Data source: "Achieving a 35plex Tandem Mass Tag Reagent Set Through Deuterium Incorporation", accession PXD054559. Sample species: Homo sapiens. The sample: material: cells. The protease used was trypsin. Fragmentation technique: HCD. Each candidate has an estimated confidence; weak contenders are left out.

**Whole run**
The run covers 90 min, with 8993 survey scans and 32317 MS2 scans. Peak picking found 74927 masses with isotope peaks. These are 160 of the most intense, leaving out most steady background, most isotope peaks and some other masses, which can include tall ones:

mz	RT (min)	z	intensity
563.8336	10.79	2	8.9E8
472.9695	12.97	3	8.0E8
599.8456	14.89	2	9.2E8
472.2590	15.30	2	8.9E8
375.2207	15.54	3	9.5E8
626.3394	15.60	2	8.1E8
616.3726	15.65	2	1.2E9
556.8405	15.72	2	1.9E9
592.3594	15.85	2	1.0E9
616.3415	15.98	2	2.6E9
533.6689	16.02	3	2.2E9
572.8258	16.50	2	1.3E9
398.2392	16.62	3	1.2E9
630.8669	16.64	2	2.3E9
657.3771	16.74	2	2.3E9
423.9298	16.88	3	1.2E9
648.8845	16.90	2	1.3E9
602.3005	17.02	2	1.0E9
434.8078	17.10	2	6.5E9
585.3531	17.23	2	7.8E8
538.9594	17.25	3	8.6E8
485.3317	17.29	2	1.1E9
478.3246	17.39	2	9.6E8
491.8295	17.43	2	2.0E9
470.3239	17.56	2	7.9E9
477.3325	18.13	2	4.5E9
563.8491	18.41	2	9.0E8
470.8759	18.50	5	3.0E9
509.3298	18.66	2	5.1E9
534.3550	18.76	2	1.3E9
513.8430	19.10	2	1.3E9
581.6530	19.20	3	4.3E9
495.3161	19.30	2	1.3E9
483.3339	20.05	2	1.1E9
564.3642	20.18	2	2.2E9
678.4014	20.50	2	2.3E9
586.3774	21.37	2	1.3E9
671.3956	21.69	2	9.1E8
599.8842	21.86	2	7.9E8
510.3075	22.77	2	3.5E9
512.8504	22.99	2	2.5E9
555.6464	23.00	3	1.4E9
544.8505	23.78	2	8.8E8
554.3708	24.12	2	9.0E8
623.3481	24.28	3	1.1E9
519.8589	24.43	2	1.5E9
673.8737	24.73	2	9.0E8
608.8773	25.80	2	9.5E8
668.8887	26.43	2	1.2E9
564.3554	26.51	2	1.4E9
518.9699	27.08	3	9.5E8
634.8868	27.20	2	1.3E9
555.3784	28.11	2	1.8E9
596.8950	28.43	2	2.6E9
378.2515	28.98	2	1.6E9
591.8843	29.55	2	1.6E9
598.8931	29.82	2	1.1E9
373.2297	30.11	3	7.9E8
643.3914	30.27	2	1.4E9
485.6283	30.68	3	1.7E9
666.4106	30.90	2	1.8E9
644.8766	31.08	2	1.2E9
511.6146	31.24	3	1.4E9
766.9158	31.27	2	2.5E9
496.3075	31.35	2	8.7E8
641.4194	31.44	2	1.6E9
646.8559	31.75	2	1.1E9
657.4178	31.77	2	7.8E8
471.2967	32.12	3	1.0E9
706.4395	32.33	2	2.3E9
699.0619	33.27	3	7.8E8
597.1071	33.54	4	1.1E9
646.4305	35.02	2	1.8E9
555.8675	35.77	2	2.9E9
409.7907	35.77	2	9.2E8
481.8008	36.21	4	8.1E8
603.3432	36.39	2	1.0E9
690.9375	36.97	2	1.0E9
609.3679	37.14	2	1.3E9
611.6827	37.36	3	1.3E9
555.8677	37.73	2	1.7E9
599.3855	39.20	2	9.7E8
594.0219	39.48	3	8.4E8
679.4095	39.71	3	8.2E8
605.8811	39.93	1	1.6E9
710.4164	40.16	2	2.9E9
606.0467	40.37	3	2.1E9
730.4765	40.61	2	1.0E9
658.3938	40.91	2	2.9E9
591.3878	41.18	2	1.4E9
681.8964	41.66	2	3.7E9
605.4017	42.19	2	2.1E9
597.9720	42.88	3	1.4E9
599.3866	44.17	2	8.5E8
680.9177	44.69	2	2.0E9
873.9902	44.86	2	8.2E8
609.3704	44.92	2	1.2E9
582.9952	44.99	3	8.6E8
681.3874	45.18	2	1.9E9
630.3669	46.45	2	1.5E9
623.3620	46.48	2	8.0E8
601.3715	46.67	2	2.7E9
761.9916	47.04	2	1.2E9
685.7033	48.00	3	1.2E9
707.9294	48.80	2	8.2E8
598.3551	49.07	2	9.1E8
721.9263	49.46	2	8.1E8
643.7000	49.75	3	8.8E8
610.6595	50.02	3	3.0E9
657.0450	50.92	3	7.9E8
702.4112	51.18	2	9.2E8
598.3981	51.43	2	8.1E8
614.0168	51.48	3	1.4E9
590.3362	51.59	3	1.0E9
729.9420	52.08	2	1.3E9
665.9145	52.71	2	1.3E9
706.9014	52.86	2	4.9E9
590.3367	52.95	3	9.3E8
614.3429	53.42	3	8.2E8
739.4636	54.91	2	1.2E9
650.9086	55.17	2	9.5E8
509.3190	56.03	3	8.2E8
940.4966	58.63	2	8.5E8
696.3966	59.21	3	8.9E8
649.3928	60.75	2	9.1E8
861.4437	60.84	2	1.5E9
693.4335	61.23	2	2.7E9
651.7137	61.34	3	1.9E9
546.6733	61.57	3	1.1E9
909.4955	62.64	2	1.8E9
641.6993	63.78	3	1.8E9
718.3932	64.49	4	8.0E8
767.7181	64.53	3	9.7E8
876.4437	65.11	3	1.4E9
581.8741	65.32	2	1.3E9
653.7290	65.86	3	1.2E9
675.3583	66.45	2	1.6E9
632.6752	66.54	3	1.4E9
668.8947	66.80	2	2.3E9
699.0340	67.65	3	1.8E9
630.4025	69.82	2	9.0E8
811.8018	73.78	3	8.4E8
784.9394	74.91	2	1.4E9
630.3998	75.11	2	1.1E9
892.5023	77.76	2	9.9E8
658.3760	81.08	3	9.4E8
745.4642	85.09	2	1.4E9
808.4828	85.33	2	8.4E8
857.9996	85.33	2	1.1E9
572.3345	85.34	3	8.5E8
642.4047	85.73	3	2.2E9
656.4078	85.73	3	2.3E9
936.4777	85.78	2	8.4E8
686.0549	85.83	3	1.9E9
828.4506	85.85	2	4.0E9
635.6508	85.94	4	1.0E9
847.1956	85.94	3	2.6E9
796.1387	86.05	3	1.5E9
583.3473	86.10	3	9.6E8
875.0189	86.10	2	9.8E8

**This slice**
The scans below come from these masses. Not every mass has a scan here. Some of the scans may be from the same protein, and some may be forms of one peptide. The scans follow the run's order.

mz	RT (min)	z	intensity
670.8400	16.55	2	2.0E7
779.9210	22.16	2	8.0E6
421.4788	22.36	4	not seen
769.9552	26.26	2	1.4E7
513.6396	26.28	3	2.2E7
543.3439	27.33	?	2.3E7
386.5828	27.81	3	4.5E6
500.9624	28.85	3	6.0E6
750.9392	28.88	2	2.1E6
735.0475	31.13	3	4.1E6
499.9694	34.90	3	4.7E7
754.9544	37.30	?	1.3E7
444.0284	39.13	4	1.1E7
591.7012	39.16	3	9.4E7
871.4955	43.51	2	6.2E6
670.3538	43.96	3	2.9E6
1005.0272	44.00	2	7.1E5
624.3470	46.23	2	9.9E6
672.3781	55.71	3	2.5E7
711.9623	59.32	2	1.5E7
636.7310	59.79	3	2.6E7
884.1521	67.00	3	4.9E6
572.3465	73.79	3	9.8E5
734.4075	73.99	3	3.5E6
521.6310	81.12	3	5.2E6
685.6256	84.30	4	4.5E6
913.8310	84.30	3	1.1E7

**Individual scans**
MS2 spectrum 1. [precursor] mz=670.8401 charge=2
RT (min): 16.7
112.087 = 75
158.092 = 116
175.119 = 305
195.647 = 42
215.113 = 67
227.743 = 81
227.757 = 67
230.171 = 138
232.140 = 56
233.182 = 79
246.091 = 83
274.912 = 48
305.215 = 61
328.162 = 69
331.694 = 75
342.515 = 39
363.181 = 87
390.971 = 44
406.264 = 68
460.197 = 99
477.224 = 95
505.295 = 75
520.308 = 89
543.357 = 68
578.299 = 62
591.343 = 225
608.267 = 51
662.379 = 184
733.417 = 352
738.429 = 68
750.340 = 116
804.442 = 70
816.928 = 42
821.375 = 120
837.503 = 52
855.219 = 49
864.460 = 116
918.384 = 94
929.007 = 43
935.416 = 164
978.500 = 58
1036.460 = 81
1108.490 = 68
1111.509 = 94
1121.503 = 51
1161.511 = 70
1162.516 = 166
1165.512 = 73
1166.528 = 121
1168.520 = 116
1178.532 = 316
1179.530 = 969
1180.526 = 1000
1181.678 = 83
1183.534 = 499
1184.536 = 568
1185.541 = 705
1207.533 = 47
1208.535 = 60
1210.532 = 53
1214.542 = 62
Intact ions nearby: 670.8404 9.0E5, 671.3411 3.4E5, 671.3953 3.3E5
Fragment annotation: 112.09: R-NH3 immonium, 158.09: y1-NH3, 175.12: y1, 215.11: y2-NH3, 232.14: y2, 305.22: intact tag, 328.16: NAAA internal, 363.18: y3, 406.26: b1, 460.20: y4-NH3, 477.22: y4, 520.31: b2, 591.34: b3, 608.27: y5, 662.38: b4, 733.42: b5, 750.34: y7, 821.38: y8, 864.46: b6, 918.38: y9-NH3, 935.42: y9, 978.50: b7
Peptide matches:
  [+304.2071]-TNAAAMNMGR [very high]

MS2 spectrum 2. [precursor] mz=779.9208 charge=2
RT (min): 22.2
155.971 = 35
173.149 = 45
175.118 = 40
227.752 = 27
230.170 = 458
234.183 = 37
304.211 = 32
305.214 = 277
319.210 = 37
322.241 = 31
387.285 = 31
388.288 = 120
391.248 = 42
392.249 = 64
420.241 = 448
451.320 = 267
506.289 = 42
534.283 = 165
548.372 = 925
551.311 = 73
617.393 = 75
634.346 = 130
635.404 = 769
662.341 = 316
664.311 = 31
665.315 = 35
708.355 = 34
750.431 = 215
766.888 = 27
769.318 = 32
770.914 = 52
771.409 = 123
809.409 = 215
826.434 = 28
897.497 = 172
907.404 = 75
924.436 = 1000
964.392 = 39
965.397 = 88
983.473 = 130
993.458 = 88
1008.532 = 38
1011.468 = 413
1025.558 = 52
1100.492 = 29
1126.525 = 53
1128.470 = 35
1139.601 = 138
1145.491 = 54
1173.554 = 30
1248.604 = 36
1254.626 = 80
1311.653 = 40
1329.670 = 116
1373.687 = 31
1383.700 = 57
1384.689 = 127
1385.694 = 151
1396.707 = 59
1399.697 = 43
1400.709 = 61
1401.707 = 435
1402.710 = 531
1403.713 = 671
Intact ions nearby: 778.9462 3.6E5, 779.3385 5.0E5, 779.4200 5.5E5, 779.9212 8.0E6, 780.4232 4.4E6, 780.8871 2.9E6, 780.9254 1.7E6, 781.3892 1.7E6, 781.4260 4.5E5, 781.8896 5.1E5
Fragment annotation: 305.21: intact tag, 392.25: a1, 420.24: b1, 451.32: y1, 506.29: a2, 534.28: b2, 548.37: y2, 617.39: y3-H2O, 634.35: a3, 635.40: y3, 662.34: b3, 750.43: y4, 770.91: prec-H2O(2+), 771.41: prec-NH3(2+), 809.41: b4, 897.50: y5, 907.40: b5-NH3, 924.44: b5, 983.47: a6, 993.46: b6-H2O, 1008.53: y6-NH3, 1011.47: b6, 1025.56: y6, 1139.60: y7
Peptide matches:
  [+304.2071]-DNQFDSPK[+304.2071] [very high]

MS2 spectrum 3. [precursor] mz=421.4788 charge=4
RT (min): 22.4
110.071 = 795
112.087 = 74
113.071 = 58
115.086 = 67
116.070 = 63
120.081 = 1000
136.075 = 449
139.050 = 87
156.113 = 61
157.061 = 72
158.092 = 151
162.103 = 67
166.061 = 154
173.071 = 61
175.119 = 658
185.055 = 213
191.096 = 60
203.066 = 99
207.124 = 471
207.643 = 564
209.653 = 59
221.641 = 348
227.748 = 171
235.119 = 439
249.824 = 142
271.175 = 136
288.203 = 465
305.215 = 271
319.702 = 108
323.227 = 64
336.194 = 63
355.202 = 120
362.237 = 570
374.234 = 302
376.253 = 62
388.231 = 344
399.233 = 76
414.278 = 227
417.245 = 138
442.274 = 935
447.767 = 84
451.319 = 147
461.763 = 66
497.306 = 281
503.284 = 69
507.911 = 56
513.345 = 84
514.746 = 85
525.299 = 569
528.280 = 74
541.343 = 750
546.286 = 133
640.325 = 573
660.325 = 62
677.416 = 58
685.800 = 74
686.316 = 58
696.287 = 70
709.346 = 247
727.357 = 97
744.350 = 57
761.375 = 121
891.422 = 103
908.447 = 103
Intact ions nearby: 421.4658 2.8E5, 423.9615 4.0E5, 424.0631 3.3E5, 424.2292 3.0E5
Fragment annotation: 110.07: H immonium, 112.09: R-NH3 immonium, 120.08: F immonium, 158.09: y1-NH3, 175.12: y1, 207.12: PH-CO internal, 221.64: b1(2+), 235.12: PH internal, 271.18: b2(2+), 288.20: y2, 305.22: intact tag, 319.70: b3(2+), 388.23: b4(2+), 399.23: y3-H2O, 414.28: a1, 417.25: y3, 442.27: b1, 461.76: b5(2+), 503.28: b6-H2O(2+), 513.35: a2, 514.75: y8-NH3(2+), 528.28: y4-H2O, 541.34: b2, 546.29: y4, 660.33: y5, 744.35: y6-NH3, 761.38: y6, 891.42: y7-NH3, 908.45: y7
Peptide matches:
  [+304.2071]-HVPHFTNEELR [very high]

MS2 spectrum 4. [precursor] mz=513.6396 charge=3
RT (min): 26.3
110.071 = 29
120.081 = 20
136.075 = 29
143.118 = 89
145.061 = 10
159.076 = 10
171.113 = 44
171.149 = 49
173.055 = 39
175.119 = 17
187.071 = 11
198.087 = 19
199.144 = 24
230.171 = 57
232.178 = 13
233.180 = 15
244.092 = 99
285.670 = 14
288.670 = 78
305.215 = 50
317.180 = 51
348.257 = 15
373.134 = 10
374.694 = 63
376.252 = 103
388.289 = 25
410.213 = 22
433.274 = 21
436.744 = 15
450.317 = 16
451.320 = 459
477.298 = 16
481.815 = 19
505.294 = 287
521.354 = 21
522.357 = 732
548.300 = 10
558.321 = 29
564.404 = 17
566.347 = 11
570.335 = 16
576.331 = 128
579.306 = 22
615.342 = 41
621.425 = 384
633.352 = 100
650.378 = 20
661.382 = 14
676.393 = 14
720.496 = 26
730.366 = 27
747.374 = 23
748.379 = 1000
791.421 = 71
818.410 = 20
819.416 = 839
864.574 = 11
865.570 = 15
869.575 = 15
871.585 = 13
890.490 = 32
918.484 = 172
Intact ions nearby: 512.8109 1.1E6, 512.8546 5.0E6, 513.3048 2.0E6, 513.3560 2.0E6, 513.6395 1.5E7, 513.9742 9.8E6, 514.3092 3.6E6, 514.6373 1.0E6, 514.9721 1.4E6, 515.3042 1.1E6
Fragment annotation: 143.12: AV-CO internal, 145.06: GD-CO internal, 159.08: DA-CO internal, 171.11: AV internal, 171.15: VV-CO internal, 173.06: GD internal, 187.07: DA internal, 199.14: VV internal, 244.09: AGD internal, 305.22: intact tag, 348.26: a1, 373.13: EAGD internal, 376.25: b1, 451.32: y1, 477.30: a2, 505.29: b2, 522.36: y2, 558.32: b3-H2O, 576.33: b3, 615.34: b4-H2O, 621.43: y3, 633.35: b4, 720.50: y4, 730.37: b5-H2O, 748.38: b5, 791.42: a6, 819.42: b6, 890.49: a7, 918.48: b7
Peptide matches:
  [+304.2071]-AEAGDAVVAK[+304.2071] [very high]

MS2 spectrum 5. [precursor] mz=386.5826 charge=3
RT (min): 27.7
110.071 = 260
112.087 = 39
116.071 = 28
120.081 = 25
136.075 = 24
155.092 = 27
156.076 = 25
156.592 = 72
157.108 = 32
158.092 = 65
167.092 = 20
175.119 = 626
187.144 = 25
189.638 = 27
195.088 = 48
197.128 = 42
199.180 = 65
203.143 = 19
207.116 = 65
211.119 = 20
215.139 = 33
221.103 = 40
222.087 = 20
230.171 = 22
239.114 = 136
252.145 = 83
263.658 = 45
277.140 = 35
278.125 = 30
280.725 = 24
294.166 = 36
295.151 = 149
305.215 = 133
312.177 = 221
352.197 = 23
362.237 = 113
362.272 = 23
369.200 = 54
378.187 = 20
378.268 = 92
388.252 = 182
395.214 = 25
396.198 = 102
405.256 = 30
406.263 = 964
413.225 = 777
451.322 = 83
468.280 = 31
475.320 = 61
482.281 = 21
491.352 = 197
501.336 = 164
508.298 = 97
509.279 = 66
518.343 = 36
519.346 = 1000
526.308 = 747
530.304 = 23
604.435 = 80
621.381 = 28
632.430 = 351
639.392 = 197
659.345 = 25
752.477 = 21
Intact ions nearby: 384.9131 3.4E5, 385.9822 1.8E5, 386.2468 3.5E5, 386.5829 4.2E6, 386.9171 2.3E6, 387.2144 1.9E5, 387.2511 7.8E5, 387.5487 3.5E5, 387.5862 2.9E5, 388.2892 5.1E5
Fragment annotation: 110.07: H immonium, 112.09: R-NH3 immonium, 156.59: y2(2+), 157.11: y1-H2O, 158.09: y1-NH3, 175.12: y1, 187.14: LT-CO internal, 197.13: LT-H2O internal, 207.12: y3(2+), 211.12: TH-CO internal, 215.14: LT internal, 221.10: TH-H2O internal, 239.11: TH internal, 263.66: y4(2+), 294.17: y2-H2O, 295.15: y2-NH3, 305.22: intact tag, 312.18: y2, 352.20: LTH internal, 378.27: a1, 395.21: y3-H2O, 396.20: y3-NH3, 406.26: b1, 413.23: y3, 491.35: a2, 501.34: b2-H2O, 508.30: y4-H2O, 509.28: y4-NH3, 519.35: b2, 526.31: y4, 604.44: a3, 621.38: y5-H2O, 632.43: b3, 639.39: y5, 752.48: y6
Peptide matches:
  [+304.2071]-TLLLTHR [very high]

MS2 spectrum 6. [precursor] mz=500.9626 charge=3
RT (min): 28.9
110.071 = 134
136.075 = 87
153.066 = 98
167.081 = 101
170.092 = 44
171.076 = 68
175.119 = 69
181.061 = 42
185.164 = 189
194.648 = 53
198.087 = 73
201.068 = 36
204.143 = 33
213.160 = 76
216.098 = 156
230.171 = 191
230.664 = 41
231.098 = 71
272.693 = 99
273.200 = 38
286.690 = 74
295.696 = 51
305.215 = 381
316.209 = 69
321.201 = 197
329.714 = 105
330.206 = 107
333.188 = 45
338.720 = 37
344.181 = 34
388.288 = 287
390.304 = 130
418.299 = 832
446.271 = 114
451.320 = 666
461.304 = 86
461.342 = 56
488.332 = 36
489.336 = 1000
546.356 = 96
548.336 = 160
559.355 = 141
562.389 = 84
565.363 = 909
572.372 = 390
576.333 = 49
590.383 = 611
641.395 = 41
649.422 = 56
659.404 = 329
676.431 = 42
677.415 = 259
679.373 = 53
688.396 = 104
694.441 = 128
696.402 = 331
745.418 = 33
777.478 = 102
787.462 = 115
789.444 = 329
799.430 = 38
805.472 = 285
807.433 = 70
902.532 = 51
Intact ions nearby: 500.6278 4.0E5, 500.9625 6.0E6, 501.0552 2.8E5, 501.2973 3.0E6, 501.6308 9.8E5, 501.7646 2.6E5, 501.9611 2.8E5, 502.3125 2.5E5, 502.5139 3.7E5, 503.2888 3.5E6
Fragment annotation: 198.09: SQ-H2O internal, 216.10: SQ internal, 305.22: intact tag, 390.30: a1, 418.30: b1, 451.32: y1, 461.34: a2, 489.34: b2, 548.34: y2-NH3, 562.39: a3, 565.36: y2, 572.37: b3-H2O, 590.38: b3, 649.42: a4, 659.40: b4-H2O, 677.42: b4, 679.37: y3-NH3, 696.40: y3, 777.48: a5, 787.46: b5-H2O, 805.47: b5, 807.43: y4-NH3
Peptide matches:
  [+304.2071]-LATSQMNK[+304.2071] [very high]

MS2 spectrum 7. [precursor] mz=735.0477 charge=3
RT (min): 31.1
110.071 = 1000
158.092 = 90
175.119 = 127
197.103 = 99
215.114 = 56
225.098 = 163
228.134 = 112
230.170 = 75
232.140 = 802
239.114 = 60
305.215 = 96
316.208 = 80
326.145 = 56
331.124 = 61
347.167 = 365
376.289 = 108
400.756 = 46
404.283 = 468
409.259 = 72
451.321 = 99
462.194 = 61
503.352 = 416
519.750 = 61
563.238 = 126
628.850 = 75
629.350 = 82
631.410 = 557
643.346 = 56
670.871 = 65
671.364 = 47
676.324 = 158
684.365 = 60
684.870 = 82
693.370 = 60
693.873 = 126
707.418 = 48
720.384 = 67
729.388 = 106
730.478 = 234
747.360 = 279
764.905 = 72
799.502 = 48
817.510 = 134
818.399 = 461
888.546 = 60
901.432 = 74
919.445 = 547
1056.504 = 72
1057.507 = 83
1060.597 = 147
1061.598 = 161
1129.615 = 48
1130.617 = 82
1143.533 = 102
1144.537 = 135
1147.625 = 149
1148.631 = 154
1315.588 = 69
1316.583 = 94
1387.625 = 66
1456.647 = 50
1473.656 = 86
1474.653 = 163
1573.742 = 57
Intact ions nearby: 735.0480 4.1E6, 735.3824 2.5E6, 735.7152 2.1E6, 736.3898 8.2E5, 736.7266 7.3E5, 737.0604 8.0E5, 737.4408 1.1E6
Fragment annotation: 110.07: H immonium, 158.09: y1-NH3, 175.12: y1, 197.10: SH-CO internal, 215.11: y2-NH3, 225.10: SH internal, 228.13: VQ internal, 232.14: y2, 239.11: HT internal, 305.22: intact tag, 326.15: SHT internal, 331.12: SAGD internal, 347.17: y3, 376.29: a1, 404.28: b1, 462.19: y4, 503.35: b2, 519.75: y10-H2O(2+), 563.24: y5, 631.41: b3, 676.32: y6, 684.37: b11-H2O(2+), 684.87: b11-H2O(2+) iso1, 693.37: b11(2+), 730.48: b4, 747.36: y7, 799.50: b5-H2O, 817.51: b5, 818.40: y8, 888.55: b6, 901.43: y9-H2O, 919.45: y9, 1056.50: y10, 1057.51: y10 iso1, 1060.60: b8, 1061.60: b8 iso1, 1129.62: b9-H2O, 1143.53: y11, 1144.54: y11 iso1, 1147.63: b9, 1148.63: b9 iso1, 1315.59: y13, 1316.58: y13 iso1, 1473.66: y15
Peptide matches:
  [+304.2071]-VVQVSAGDSHTAALTDDGR [very high]

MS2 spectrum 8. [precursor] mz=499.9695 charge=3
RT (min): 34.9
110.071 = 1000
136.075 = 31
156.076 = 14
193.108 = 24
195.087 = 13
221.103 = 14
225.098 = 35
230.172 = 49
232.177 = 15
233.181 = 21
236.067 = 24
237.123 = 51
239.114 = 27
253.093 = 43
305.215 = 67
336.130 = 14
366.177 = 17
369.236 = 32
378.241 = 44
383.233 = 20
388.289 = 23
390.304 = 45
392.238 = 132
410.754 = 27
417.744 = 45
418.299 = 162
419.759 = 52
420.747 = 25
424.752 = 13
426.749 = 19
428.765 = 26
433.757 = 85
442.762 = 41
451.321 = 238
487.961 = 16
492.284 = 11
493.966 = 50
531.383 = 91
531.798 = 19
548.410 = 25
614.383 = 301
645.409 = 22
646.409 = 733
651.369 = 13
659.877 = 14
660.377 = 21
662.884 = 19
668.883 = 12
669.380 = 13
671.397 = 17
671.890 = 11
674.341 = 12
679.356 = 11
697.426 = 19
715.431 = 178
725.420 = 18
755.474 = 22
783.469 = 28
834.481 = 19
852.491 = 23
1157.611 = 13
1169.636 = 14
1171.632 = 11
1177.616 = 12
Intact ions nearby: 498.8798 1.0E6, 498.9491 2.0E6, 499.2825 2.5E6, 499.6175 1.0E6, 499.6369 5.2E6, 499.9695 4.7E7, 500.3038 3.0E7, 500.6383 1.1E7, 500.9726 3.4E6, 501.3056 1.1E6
Fragment annotation: 110.07: H immonium, 136.08: Y immonium, 221.10: HT-H2O internal, 239.11: HT internal, 305.22: intact tag, 383.23: b4-H2O(2+), 392.24: b4(2+), 417.74: y4-H2O(2+), 426.75: y4(2+), 433.76: b5-H2O(2+), 442.76: b5(2+), 451.32: y1, 493.97: prec-H2O(3+), 614.38: y2, 646.41: b3, 697.43: y3-H2O, 715.43: y3, 755.47: a4, 783.47: b4, 834.48: y4-H2O, 852.49: y4
Peptide matches:
  [+304.2071]-ELVHTYK[+304.2071] [high]
  [+304.2071]-LEVHTYK[+304.2071] [very low]
The order of two neighbouring residues is in doubt.

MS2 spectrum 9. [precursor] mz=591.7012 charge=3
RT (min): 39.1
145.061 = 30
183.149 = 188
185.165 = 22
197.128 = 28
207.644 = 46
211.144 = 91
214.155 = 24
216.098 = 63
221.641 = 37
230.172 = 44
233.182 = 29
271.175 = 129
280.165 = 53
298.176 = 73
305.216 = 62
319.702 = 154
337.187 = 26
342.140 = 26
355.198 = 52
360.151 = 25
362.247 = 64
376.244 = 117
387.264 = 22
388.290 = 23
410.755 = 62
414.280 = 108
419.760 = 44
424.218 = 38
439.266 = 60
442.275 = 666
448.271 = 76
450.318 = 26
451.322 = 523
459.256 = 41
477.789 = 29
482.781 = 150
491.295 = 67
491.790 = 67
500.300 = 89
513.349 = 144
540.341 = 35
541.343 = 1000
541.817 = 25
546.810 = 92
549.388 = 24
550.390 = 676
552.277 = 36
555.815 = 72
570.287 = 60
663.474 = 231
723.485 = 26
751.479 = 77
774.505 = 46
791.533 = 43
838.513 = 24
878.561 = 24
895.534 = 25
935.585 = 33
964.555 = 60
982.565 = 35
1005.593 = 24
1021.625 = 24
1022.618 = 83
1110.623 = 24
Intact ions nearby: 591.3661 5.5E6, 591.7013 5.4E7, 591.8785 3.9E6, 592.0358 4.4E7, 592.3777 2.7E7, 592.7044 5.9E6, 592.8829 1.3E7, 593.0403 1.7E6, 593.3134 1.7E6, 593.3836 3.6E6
Fragment annotation: 145.06: SG internal, 183.15: PL-CO internal, 197.13: VP internal, 211.14: PL internal, 216.10: SQ internal, 221.64: b1(2+), 271.18: b2(2+), 280.17: PLS-H2O internal, 298.18: PLS internal, 305.22: intact tag, 319.70: b3(2+), 355.20: PLSG internal, 360.15: SGSQ internal, 376.24: b4(2+), 410.76: b5-H2O(2+), 414.28: a1, 419.76: b5(2+), 439.27: b6-H2O(2+), 442.28: b1, 448.27: b6(2+), 451.32: y1, 482.78: b7-H2O(2+), 491.79: b7(2+), 513.35: a2, 541.34: b2, 546.81: b8-H2O(2+), 550.39: y2, 555.82: b8(2+), 570.29: PLSGSQ internal, 663.47: y3, 723.49: a4, 751.48: b4, 774.51: y4-NH3, 791.53: y4, 838.51: b5, 878.56: y5, 895.53: b6, 935.59: y6, 964.56: b7-H2O, 982.57: b7, 1005.59: y7-NH3, 1022.62: y7, 1110.62: b8
Peptide matches:
  [+304.2071]-HVPLSGSQIVK[+304.2071] [very high]

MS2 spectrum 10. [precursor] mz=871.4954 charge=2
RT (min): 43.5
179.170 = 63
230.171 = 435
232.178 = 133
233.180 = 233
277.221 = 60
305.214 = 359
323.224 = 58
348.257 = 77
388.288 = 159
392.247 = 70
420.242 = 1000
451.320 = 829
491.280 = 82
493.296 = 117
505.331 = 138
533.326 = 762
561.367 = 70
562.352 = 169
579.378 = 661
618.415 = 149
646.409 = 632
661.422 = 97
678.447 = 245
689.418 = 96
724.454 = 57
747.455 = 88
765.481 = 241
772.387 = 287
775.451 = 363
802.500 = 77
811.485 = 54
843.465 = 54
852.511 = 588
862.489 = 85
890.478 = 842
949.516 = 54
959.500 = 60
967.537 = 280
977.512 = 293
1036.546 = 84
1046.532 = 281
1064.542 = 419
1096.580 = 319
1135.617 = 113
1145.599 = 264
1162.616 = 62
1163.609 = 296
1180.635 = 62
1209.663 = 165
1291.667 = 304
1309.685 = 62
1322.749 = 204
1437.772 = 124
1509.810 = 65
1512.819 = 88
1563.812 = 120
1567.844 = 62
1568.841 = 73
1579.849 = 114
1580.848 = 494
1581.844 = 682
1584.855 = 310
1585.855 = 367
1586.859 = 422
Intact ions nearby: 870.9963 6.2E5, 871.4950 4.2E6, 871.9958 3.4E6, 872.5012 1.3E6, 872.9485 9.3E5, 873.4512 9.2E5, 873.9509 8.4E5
Fragment annotation: 305.21: intact tag, 392.25: a1, 420.24: b1, 451.32: y1, 505.33: a2, 533.33: b2, 561.37: y2-H2O, 562.35: y2-NH3, 579.38: y2, 618.42: a3, 646.41: b3, 661.42: y3-NH3, 678.45: y3, 747.46: a4, 765.48: y4, 775.45: b4, 852.51: y5, 862.49: prec-H2O(2+), 890.48: b5, 949.52: a6, 959.50: b6-H2O, 967.54: y6, 977.51: b6, 1036.55: a7, 1046.53: b7-H2O, 1064.54: b7, 1096.58: y7, 1135.62: a8, 1145.60: b8-H2O, 1163.61: b8, 1209.66: y8, 1291.67: b9, 1322.75: y9
Peptide matches:
  [+304.2071]-DLIEDSSVQK[+304.2071] [very high]

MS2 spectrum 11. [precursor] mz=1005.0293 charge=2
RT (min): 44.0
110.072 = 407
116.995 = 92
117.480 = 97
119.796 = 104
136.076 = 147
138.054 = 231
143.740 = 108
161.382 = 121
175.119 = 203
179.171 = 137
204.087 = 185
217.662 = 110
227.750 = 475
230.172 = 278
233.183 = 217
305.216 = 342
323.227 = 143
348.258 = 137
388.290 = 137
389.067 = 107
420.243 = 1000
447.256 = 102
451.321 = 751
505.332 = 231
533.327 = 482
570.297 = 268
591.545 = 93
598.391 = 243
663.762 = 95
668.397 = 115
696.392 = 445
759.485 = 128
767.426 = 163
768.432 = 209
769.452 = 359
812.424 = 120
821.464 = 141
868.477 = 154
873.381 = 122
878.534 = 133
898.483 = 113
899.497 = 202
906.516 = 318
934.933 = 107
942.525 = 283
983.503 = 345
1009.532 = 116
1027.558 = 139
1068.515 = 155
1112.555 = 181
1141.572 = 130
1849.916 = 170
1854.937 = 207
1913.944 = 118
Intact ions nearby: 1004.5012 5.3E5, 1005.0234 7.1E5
Fragment annotation: 136.08: Y immonium, 305.22: intact tag, 420.24: b1, 451.32: y1, 505.33: a2, 533.33: b2, 598.39: y2, 668.40: a3, 696.39: b3, 767.43: b4, 769.45: y4, 868.48: b5, 983.50: b6, 1009.53: y6-NH3, 1141.57: y7
Peptide matches:
  [+304.2071]-DIYATDQEGNFK[+304.2071] [very high]

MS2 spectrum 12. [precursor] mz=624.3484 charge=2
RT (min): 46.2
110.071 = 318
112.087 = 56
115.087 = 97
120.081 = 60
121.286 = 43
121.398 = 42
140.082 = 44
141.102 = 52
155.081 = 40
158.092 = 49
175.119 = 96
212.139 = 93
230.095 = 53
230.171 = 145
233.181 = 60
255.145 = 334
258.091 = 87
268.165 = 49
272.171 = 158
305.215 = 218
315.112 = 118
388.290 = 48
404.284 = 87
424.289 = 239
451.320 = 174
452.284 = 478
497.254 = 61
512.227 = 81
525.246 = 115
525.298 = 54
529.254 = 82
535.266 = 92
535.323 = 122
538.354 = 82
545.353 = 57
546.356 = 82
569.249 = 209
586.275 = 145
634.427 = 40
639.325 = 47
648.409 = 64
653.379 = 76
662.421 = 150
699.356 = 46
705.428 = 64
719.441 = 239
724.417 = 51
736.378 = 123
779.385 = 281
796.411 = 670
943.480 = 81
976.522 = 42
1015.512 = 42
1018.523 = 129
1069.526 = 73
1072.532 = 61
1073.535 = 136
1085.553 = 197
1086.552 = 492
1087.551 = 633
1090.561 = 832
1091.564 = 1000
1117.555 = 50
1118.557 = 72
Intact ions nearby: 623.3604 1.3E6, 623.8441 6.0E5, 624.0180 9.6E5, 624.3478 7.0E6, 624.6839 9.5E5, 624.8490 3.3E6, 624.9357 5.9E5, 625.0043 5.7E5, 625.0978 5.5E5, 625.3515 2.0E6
Fragment annotation: 112.09: R-NH3 immonium, 120.08: F immonium, 158.09: y1-NH3, 175.12: y1, 255.15: y2-NH3, 268.17: PLG internal, 272.17: y2, 305.22: intact tag, 315.11: GPC[+57.0215] internal, 424.29: a1, 452.28: b1, 512.23: y4-NH3, 525.25: PLGPC[+57.0215] internal, 529.25: y4, 569.25: y5-NH3, 586.28: y5, 634.43: a3, 662.42: b3, 699.36: y6, 719.44: b4, 779.39: y7-NH3, 796.41: y7, 976.52: b6
Peptide matches:
  [+304.2071]-FPLGPC[+57.0215]PR [very high]

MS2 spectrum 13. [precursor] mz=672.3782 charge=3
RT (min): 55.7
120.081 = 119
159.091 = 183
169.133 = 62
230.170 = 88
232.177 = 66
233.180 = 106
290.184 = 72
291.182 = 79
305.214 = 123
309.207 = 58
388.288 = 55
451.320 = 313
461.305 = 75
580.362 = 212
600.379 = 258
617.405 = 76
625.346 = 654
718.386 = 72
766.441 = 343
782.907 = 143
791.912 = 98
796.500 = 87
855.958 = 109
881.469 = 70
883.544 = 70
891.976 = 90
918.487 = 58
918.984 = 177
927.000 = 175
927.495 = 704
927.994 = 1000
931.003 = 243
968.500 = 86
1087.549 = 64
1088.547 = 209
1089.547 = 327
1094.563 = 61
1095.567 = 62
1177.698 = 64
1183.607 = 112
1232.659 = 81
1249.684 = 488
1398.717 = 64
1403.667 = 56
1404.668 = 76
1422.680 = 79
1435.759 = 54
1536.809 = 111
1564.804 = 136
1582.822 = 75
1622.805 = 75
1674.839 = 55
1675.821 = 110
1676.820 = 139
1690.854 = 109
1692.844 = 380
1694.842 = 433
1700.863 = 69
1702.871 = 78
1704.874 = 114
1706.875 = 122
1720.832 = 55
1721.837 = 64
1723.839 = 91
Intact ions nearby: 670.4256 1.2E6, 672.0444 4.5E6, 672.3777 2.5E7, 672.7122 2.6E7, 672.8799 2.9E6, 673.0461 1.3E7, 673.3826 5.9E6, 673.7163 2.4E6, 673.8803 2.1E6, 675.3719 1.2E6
Fragment annotation: 120.08: F immonium, 159.09: W immonium, 305.21: intact tag, 309.21: b3(2+), 451.32: y1, 461.31: b2, 580.36: y2, 600.38: b3-NH3, 617.41: b3, 625.35: b9(2+), 718.39: b10(2+), 766.44: y3, 782.91: b11(2+), 796.50: b5-NH3, 881.47: y4, 968.50: y5, 1232.66: b9-NH3, 1249.68: b9, 1398.72: y9, 1435.76: b10, 1536.81: y10-H2O, 1564.80: b11
Peptide matches:
  [+304.2071]-GVRPVSFSDWEK[+304.2071] [very high]

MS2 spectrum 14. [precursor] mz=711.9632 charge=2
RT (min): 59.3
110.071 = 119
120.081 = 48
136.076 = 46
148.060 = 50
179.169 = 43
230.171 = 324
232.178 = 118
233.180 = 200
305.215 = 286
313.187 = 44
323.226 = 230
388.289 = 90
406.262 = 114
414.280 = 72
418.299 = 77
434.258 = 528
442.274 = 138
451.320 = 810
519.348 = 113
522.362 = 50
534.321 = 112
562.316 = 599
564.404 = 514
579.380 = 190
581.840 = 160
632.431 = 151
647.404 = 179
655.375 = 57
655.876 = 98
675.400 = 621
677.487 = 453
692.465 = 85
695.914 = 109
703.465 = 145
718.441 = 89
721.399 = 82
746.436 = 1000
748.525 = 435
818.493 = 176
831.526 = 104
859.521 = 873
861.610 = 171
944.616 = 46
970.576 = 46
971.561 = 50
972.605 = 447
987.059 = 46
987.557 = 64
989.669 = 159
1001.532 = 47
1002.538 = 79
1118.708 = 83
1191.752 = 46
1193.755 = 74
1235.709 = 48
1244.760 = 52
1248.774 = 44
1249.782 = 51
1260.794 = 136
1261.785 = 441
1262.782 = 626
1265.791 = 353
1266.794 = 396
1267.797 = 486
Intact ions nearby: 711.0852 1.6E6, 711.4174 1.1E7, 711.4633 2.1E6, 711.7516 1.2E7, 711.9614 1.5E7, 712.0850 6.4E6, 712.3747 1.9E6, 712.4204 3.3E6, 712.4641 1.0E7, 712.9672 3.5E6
Fragment annotation: 305.22: intact tag, 313.19: QLA internal, 406.26: a1, 434.26: b1, 451.32: y1, 534.32: a2, 562.32: b2, 564.40: y2, 647.40: a3, 675.40: b3, 677.49: y3, 718.44: a4, 746.44: b4, 748.53: y4, 831.53: a5, 859.52: b5, 861.61: y5, 944.62: a6, 972.61: b6, 989.67: y6
Peptide matches:
  [+304.2071]-EQLALLK[+304.2071] [moderate]
  [+304.2071]-EQLAILK[+304.2071] [very low]
The I/L forms fit the peaks equally well.

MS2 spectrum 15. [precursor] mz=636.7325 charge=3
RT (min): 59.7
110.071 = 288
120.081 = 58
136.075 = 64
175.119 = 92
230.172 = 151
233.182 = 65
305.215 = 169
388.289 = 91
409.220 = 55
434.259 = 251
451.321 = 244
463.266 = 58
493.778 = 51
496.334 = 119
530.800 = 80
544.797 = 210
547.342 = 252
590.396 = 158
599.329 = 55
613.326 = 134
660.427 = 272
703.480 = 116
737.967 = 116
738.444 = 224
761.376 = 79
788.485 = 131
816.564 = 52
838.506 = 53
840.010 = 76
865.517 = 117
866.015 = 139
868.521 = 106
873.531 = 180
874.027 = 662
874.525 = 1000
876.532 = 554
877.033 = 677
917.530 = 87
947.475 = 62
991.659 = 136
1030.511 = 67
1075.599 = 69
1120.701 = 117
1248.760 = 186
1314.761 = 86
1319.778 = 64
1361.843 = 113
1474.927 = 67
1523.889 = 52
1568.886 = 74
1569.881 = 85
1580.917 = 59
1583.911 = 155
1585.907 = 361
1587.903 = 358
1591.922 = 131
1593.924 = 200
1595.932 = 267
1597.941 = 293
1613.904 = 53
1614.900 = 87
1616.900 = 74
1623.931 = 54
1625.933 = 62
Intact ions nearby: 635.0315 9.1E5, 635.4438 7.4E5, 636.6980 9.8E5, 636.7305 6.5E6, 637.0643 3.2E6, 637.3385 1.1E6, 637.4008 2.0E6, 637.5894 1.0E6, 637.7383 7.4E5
Fragment annotation: 305.22: intact tag, 434.26: b1, 451.32: y1, 496.33: y6(2+), 547.34: b2, 590.40: y2-NH3, 660.43: b3, 703.48: y3-NH3, 737.97: y10(2+), 788.49: b4, 816.56: y4-NH3, 917.53: b5, 991.66: y6, 1075.60: b7, 1120.70: y7, 1248.76: y8, 1361.84: y9, 1474.93: y10
Peptide matches:
  [+304.2071]-ELLQESALIRK[+304.2071] [very high]

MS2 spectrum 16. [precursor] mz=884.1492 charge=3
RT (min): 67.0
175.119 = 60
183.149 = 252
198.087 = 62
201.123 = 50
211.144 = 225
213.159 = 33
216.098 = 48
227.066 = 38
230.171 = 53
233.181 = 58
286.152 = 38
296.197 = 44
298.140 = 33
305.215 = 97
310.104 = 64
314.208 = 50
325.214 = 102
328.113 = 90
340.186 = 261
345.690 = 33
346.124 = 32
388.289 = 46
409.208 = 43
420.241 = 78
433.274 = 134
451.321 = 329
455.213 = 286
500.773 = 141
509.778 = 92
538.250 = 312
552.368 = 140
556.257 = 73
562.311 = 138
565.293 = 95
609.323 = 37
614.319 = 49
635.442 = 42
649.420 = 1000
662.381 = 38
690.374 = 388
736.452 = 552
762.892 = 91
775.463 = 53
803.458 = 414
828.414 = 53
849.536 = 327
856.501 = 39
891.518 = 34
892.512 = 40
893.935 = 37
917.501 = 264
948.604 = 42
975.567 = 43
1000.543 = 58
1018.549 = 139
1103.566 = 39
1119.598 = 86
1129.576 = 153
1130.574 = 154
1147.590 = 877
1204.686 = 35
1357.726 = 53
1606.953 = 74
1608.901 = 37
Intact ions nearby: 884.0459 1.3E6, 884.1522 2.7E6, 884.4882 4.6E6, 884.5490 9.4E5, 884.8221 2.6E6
Fragment annotation: 183.15: PL-CO internal, 198.09: NT-H2O internal, 201.12: TV internal, 211.14: PL internal, 213.16: VL internal, 216.10: NT internal, 296.20: TVL-H2O internal, 305.22: intact tag, 314.21: TVL internal, 325.21: y3(2+), 328.11: EDT-H2O internal, 340.19: EPL internal, 346.12: EDT internal, 433.27: b1, 451.32: y1, 455.21: PLED internal, 552.37: y2, 556.26: PLEDT internal, 562.31: b2, 649.42: y3, 662.38: a3, 690.37: b3, 736.45: y4, 775.46: a4, 803.46: b4, 849.54: y5, 917.50: b5, 948.60: y6, 1000.54: b6-H2O, 1018.55: b6, 1119.60: a7, 1129.58: b7-H2O, 1130.57: b7-NH3, 1147.59: b7, 1357.73: b9
Peptide matches:
  [+304.2071]-QEQINTEPLEDTVLSPTK[+304.2071] [very high]

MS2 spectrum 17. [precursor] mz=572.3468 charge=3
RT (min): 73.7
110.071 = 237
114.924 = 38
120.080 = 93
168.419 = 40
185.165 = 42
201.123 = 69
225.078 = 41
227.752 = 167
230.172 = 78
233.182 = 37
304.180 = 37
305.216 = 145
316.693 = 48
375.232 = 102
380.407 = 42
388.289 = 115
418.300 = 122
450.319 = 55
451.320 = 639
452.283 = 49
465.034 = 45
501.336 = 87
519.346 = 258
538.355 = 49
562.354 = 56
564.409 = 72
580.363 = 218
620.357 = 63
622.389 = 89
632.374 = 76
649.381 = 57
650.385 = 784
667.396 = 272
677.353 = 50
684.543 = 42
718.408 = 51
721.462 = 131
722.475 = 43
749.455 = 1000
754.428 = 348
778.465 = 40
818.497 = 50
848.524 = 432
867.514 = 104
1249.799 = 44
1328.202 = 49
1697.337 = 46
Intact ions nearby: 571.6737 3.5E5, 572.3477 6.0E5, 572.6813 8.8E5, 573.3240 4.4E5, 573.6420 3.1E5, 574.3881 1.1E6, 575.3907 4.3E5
Fragment annotation: 201.12: LS internal, 305.22: intact tag, 418.30: b1, 451.32: y1, 501.34: b2-H2O, 519.35: b2, 562.35: y2-H2O, 580.36: y2, 622.39: a3, 632.37: b3-H2O, 649.38: y3-H2O, 650.39: b3, 667.40: y3, 721.46: a4, 749.46: b4, 754.43: y4, 848.52: b5, 867.51: y5
Peptide matches:
  [+304.2071]-LTMVVLSSEK[+304.2071] [very high]

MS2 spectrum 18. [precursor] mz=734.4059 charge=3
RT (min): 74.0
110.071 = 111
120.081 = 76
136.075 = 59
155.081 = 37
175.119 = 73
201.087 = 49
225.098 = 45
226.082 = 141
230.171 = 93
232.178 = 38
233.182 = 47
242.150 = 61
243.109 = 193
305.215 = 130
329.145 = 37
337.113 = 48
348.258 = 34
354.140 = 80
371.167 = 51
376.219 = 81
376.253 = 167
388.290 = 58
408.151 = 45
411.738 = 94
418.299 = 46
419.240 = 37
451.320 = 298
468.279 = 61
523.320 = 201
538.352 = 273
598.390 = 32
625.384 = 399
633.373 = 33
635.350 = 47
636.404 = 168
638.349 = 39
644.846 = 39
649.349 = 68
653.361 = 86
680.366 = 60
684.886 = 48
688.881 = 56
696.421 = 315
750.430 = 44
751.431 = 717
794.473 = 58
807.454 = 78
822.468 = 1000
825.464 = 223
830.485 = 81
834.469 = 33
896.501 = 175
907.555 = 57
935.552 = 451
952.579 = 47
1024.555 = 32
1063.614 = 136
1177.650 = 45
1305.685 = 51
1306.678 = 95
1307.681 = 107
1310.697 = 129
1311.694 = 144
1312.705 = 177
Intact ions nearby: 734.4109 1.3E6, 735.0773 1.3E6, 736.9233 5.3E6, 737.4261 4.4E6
Fragment annotation: 120.08: F immonium, 201.09: AE internal, 242.15: LQ internal, 243.11: QN internal, 305.22: intact tag, 329.15: QAE internal, 348.26: a1, 371.17: QNQ internal, 376.25: b1, 451.32: y1, 523.32: b2, 538.35: y2, 625.38: y3, 636.40: b3, 696.42: y4, 751.43: b4, 794.47: a5, 807.45: y5-H2O, 822.47: b5, 825.46: y5, 896.50: y6, 907.56: a6, 935.55: b6, 1024.56: y7, 1063.61: b7, 1177.65: b8
Peptide matches:
  [+304.2071]-AFLDALQNQAEASSK[+304.2071] [very high]

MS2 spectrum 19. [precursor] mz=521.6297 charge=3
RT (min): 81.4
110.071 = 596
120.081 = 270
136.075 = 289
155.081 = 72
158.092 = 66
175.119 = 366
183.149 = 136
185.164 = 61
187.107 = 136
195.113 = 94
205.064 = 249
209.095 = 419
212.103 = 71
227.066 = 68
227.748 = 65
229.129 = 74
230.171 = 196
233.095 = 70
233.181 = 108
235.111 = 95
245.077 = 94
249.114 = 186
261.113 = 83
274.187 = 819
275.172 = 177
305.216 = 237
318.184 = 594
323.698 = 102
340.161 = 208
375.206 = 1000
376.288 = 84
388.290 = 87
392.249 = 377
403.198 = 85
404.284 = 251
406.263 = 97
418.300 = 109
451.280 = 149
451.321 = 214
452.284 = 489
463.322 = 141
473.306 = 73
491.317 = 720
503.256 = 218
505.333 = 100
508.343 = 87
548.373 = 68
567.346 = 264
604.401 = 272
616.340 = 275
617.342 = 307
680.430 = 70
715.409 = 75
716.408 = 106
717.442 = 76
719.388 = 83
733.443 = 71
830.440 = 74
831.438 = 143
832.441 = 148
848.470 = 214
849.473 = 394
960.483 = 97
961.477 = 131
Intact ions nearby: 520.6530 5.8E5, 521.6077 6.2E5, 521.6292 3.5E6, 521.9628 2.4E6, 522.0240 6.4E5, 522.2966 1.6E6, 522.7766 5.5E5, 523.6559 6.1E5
Fragment annotation: 158.09: y1-NH3, 175.12: y1, 195.11: y3(2+), 274.19: y2, 305.22: intact tag, 392.25: b1, 463.32: a2, 473.31: b2-H2O, 491.32: b2, 503.26: y4, 604.40: b3, 616.34: y5, 715.41: y6, 733.44: b4, 830.44: y7, 848.47: b5
Peptide matches:
  [+304.2071]-SVIEDVINDVR [very high]

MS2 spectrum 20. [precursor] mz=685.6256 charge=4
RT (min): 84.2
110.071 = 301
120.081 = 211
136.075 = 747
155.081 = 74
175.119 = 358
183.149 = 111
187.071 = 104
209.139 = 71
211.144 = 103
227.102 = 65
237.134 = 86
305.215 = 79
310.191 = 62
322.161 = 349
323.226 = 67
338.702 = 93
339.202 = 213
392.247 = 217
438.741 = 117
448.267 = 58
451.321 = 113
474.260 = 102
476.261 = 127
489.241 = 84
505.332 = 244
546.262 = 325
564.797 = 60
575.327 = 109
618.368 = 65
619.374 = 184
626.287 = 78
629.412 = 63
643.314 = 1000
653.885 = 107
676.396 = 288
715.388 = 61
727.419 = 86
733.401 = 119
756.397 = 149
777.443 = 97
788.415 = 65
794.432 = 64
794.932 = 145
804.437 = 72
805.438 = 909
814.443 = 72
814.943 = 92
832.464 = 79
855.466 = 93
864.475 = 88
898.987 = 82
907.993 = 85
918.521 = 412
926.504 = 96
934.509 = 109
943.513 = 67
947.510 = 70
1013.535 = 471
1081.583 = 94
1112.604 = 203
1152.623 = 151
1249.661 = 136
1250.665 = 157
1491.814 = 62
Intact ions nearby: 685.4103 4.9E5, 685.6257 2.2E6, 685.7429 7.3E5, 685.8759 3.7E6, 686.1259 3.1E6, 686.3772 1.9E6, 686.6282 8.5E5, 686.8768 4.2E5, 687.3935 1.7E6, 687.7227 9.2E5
Fragment annotation: 110.07: H immonium, 136.08: Y immonium, 155.08: PG internal, 175.12: y1, 183.15: PL-CO internal, 187.07: GE internal, 209.14: HV-CO internal, 211.14: PL internal, 237.13: HV internal, 305.22: intact tag, 322.16: y7(2+), 339.20: PLQ internal, 392.25: b1, 476.26: PLQH internal, 489.24: y5, 505.33: b2, 546.26: y6, 575.33: PLQHV internal, 619.37: b3, 626.29: y7-NH3, 643.31: y7, 676.40: b4, 756.40: y8, 777.44: a5, 788.42: b5-NH3, 794.43: y16(2+), 805.44: b5, 814.44: b12(2+), 814.94: b12(2+) iso1, 855.47: y9, 898.99: b14-NH3(2+), 918.52: b6, 926.50: y10, 1013.54: y11, 1081.58: b7, 1112.60: y12, 1152.62: b8, 1249.66: b9, 1250.67: b9 iso1
Peptide matches:
  [+304.2071]-SINGELYAPLQHVSAVLPGGAADR [very high]

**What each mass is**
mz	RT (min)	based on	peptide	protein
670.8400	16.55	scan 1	[+304.2071]-TNAAAMNMGR	LARP4
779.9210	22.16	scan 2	[+304.2071]-DNQFDSPK[+304.2071]	IRS4
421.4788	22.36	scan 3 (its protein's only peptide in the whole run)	[+304.2071]-HVPHFTNEELR	FASTKD3 (rests on one peptide)
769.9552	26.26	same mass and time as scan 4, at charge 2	[+304.2071]-AEAGDAVVAK[+304.2071]	TIMM29
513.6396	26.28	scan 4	[+304.2071]-AEAGDAVVAK[+304.2071]	TIMM29
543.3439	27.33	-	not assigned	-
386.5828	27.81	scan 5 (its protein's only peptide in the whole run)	[+304.2071]-TLLLTHR	MTO1 (rests on one peptide)
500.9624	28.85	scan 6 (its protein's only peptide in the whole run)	[+304.2071]-LATSQMNK[+304.2071]	ATG2B (rests on one peptide)
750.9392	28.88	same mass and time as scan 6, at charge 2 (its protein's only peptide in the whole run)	[+304.2071]-LATSQMNK[+304.2071]	ATG2B (rests on one peptide)
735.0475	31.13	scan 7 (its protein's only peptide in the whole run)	[+304.2071]-VVQVSAGDSHTAALTDDGR	RCC1 (rests on one peptide)
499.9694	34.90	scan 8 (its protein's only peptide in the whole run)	[+304.2071]-ELVHTYK[+304.2071]	PINLYP (rests on one peptide)
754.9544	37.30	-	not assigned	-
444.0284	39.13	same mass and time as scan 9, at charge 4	[+304.2071]-HVPLSGSQIVK[+304.2071]	POLR1G
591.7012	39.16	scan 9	[+304.2071]-HVPLSGSQIVK[+304.2071]	POLR1G
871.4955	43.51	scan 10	[+304.2071]-DLIEDSSVQK[+304.2071]	LARP4
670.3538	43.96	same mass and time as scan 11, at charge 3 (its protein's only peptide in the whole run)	[+304.2071]-DIYATDQEGNFK[+304.2071]	ZNF654 (rests on one peptide)
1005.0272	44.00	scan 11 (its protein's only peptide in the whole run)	[+304.2071]-DIYATDQEGNFK[+304.2071]	ZNF654 (rests on one peptide)
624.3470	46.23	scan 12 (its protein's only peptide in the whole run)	[+304.2071]-FPLGPC[+57.0215]PR	ACP2 (rests on one peptide)
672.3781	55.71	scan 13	[+304.2071]-GVRPVSFSDWEK[+304.2071]	FDXR
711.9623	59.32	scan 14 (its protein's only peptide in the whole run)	[+304.2071]-EQLALLK[+304.2071] (I or L uncertain)	DHX34 (or a close relative) (rests on one peptide)
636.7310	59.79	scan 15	[+304.2071]-ELLQESALIRK[+304.2071]	TRAP1
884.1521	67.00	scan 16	[+304.2071]-QEQINTEPLEDTVLSPTK[+304.2071]	POLR1G
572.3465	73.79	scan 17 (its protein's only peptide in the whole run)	[+304.2071]-LTMVVLSSEK[+304.2071]	THOC2 (rests on one peptide)
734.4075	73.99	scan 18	[+304.2071]-AFLDALQNQAEASSK[+304.2071]	TRAP1
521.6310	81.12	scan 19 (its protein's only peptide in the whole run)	[+304.2071]-SVIEDVINDVR	GTF2A1 (rests on one peptide)
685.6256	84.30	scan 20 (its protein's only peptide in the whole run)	[+304.2071]-SINGELYAPLQHVSAVLPGGAADR	SNX27 (rests on one peptide)
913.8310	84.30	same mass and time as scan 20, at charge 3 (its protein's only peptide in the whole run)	[+304.2071]-SINGELYAPLQHVSAVLPGGAADR	SNX27 (rests on one peptide)

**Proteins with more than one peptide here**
- Scans 1 and 10: 2 peptides of La-related protein 4 (LARP4, Q71RC2). These scans cover residues 359-368 and 563-572 of its 724 residues.
- Scans 9 and 16: 2 peptides of DNA-directed RNA polymerase I subunit RPA34 (POLR1G, O15446). These scans cover residues 60-70 and 271-288 of its 510 residues.
- Scans 15 and 18: 2 peptides of Heat shock protein 75 kDa, mitochondrial (TRAP1, Q12931). These scans cover residues 182-196 and 403-413 of its 704 residues.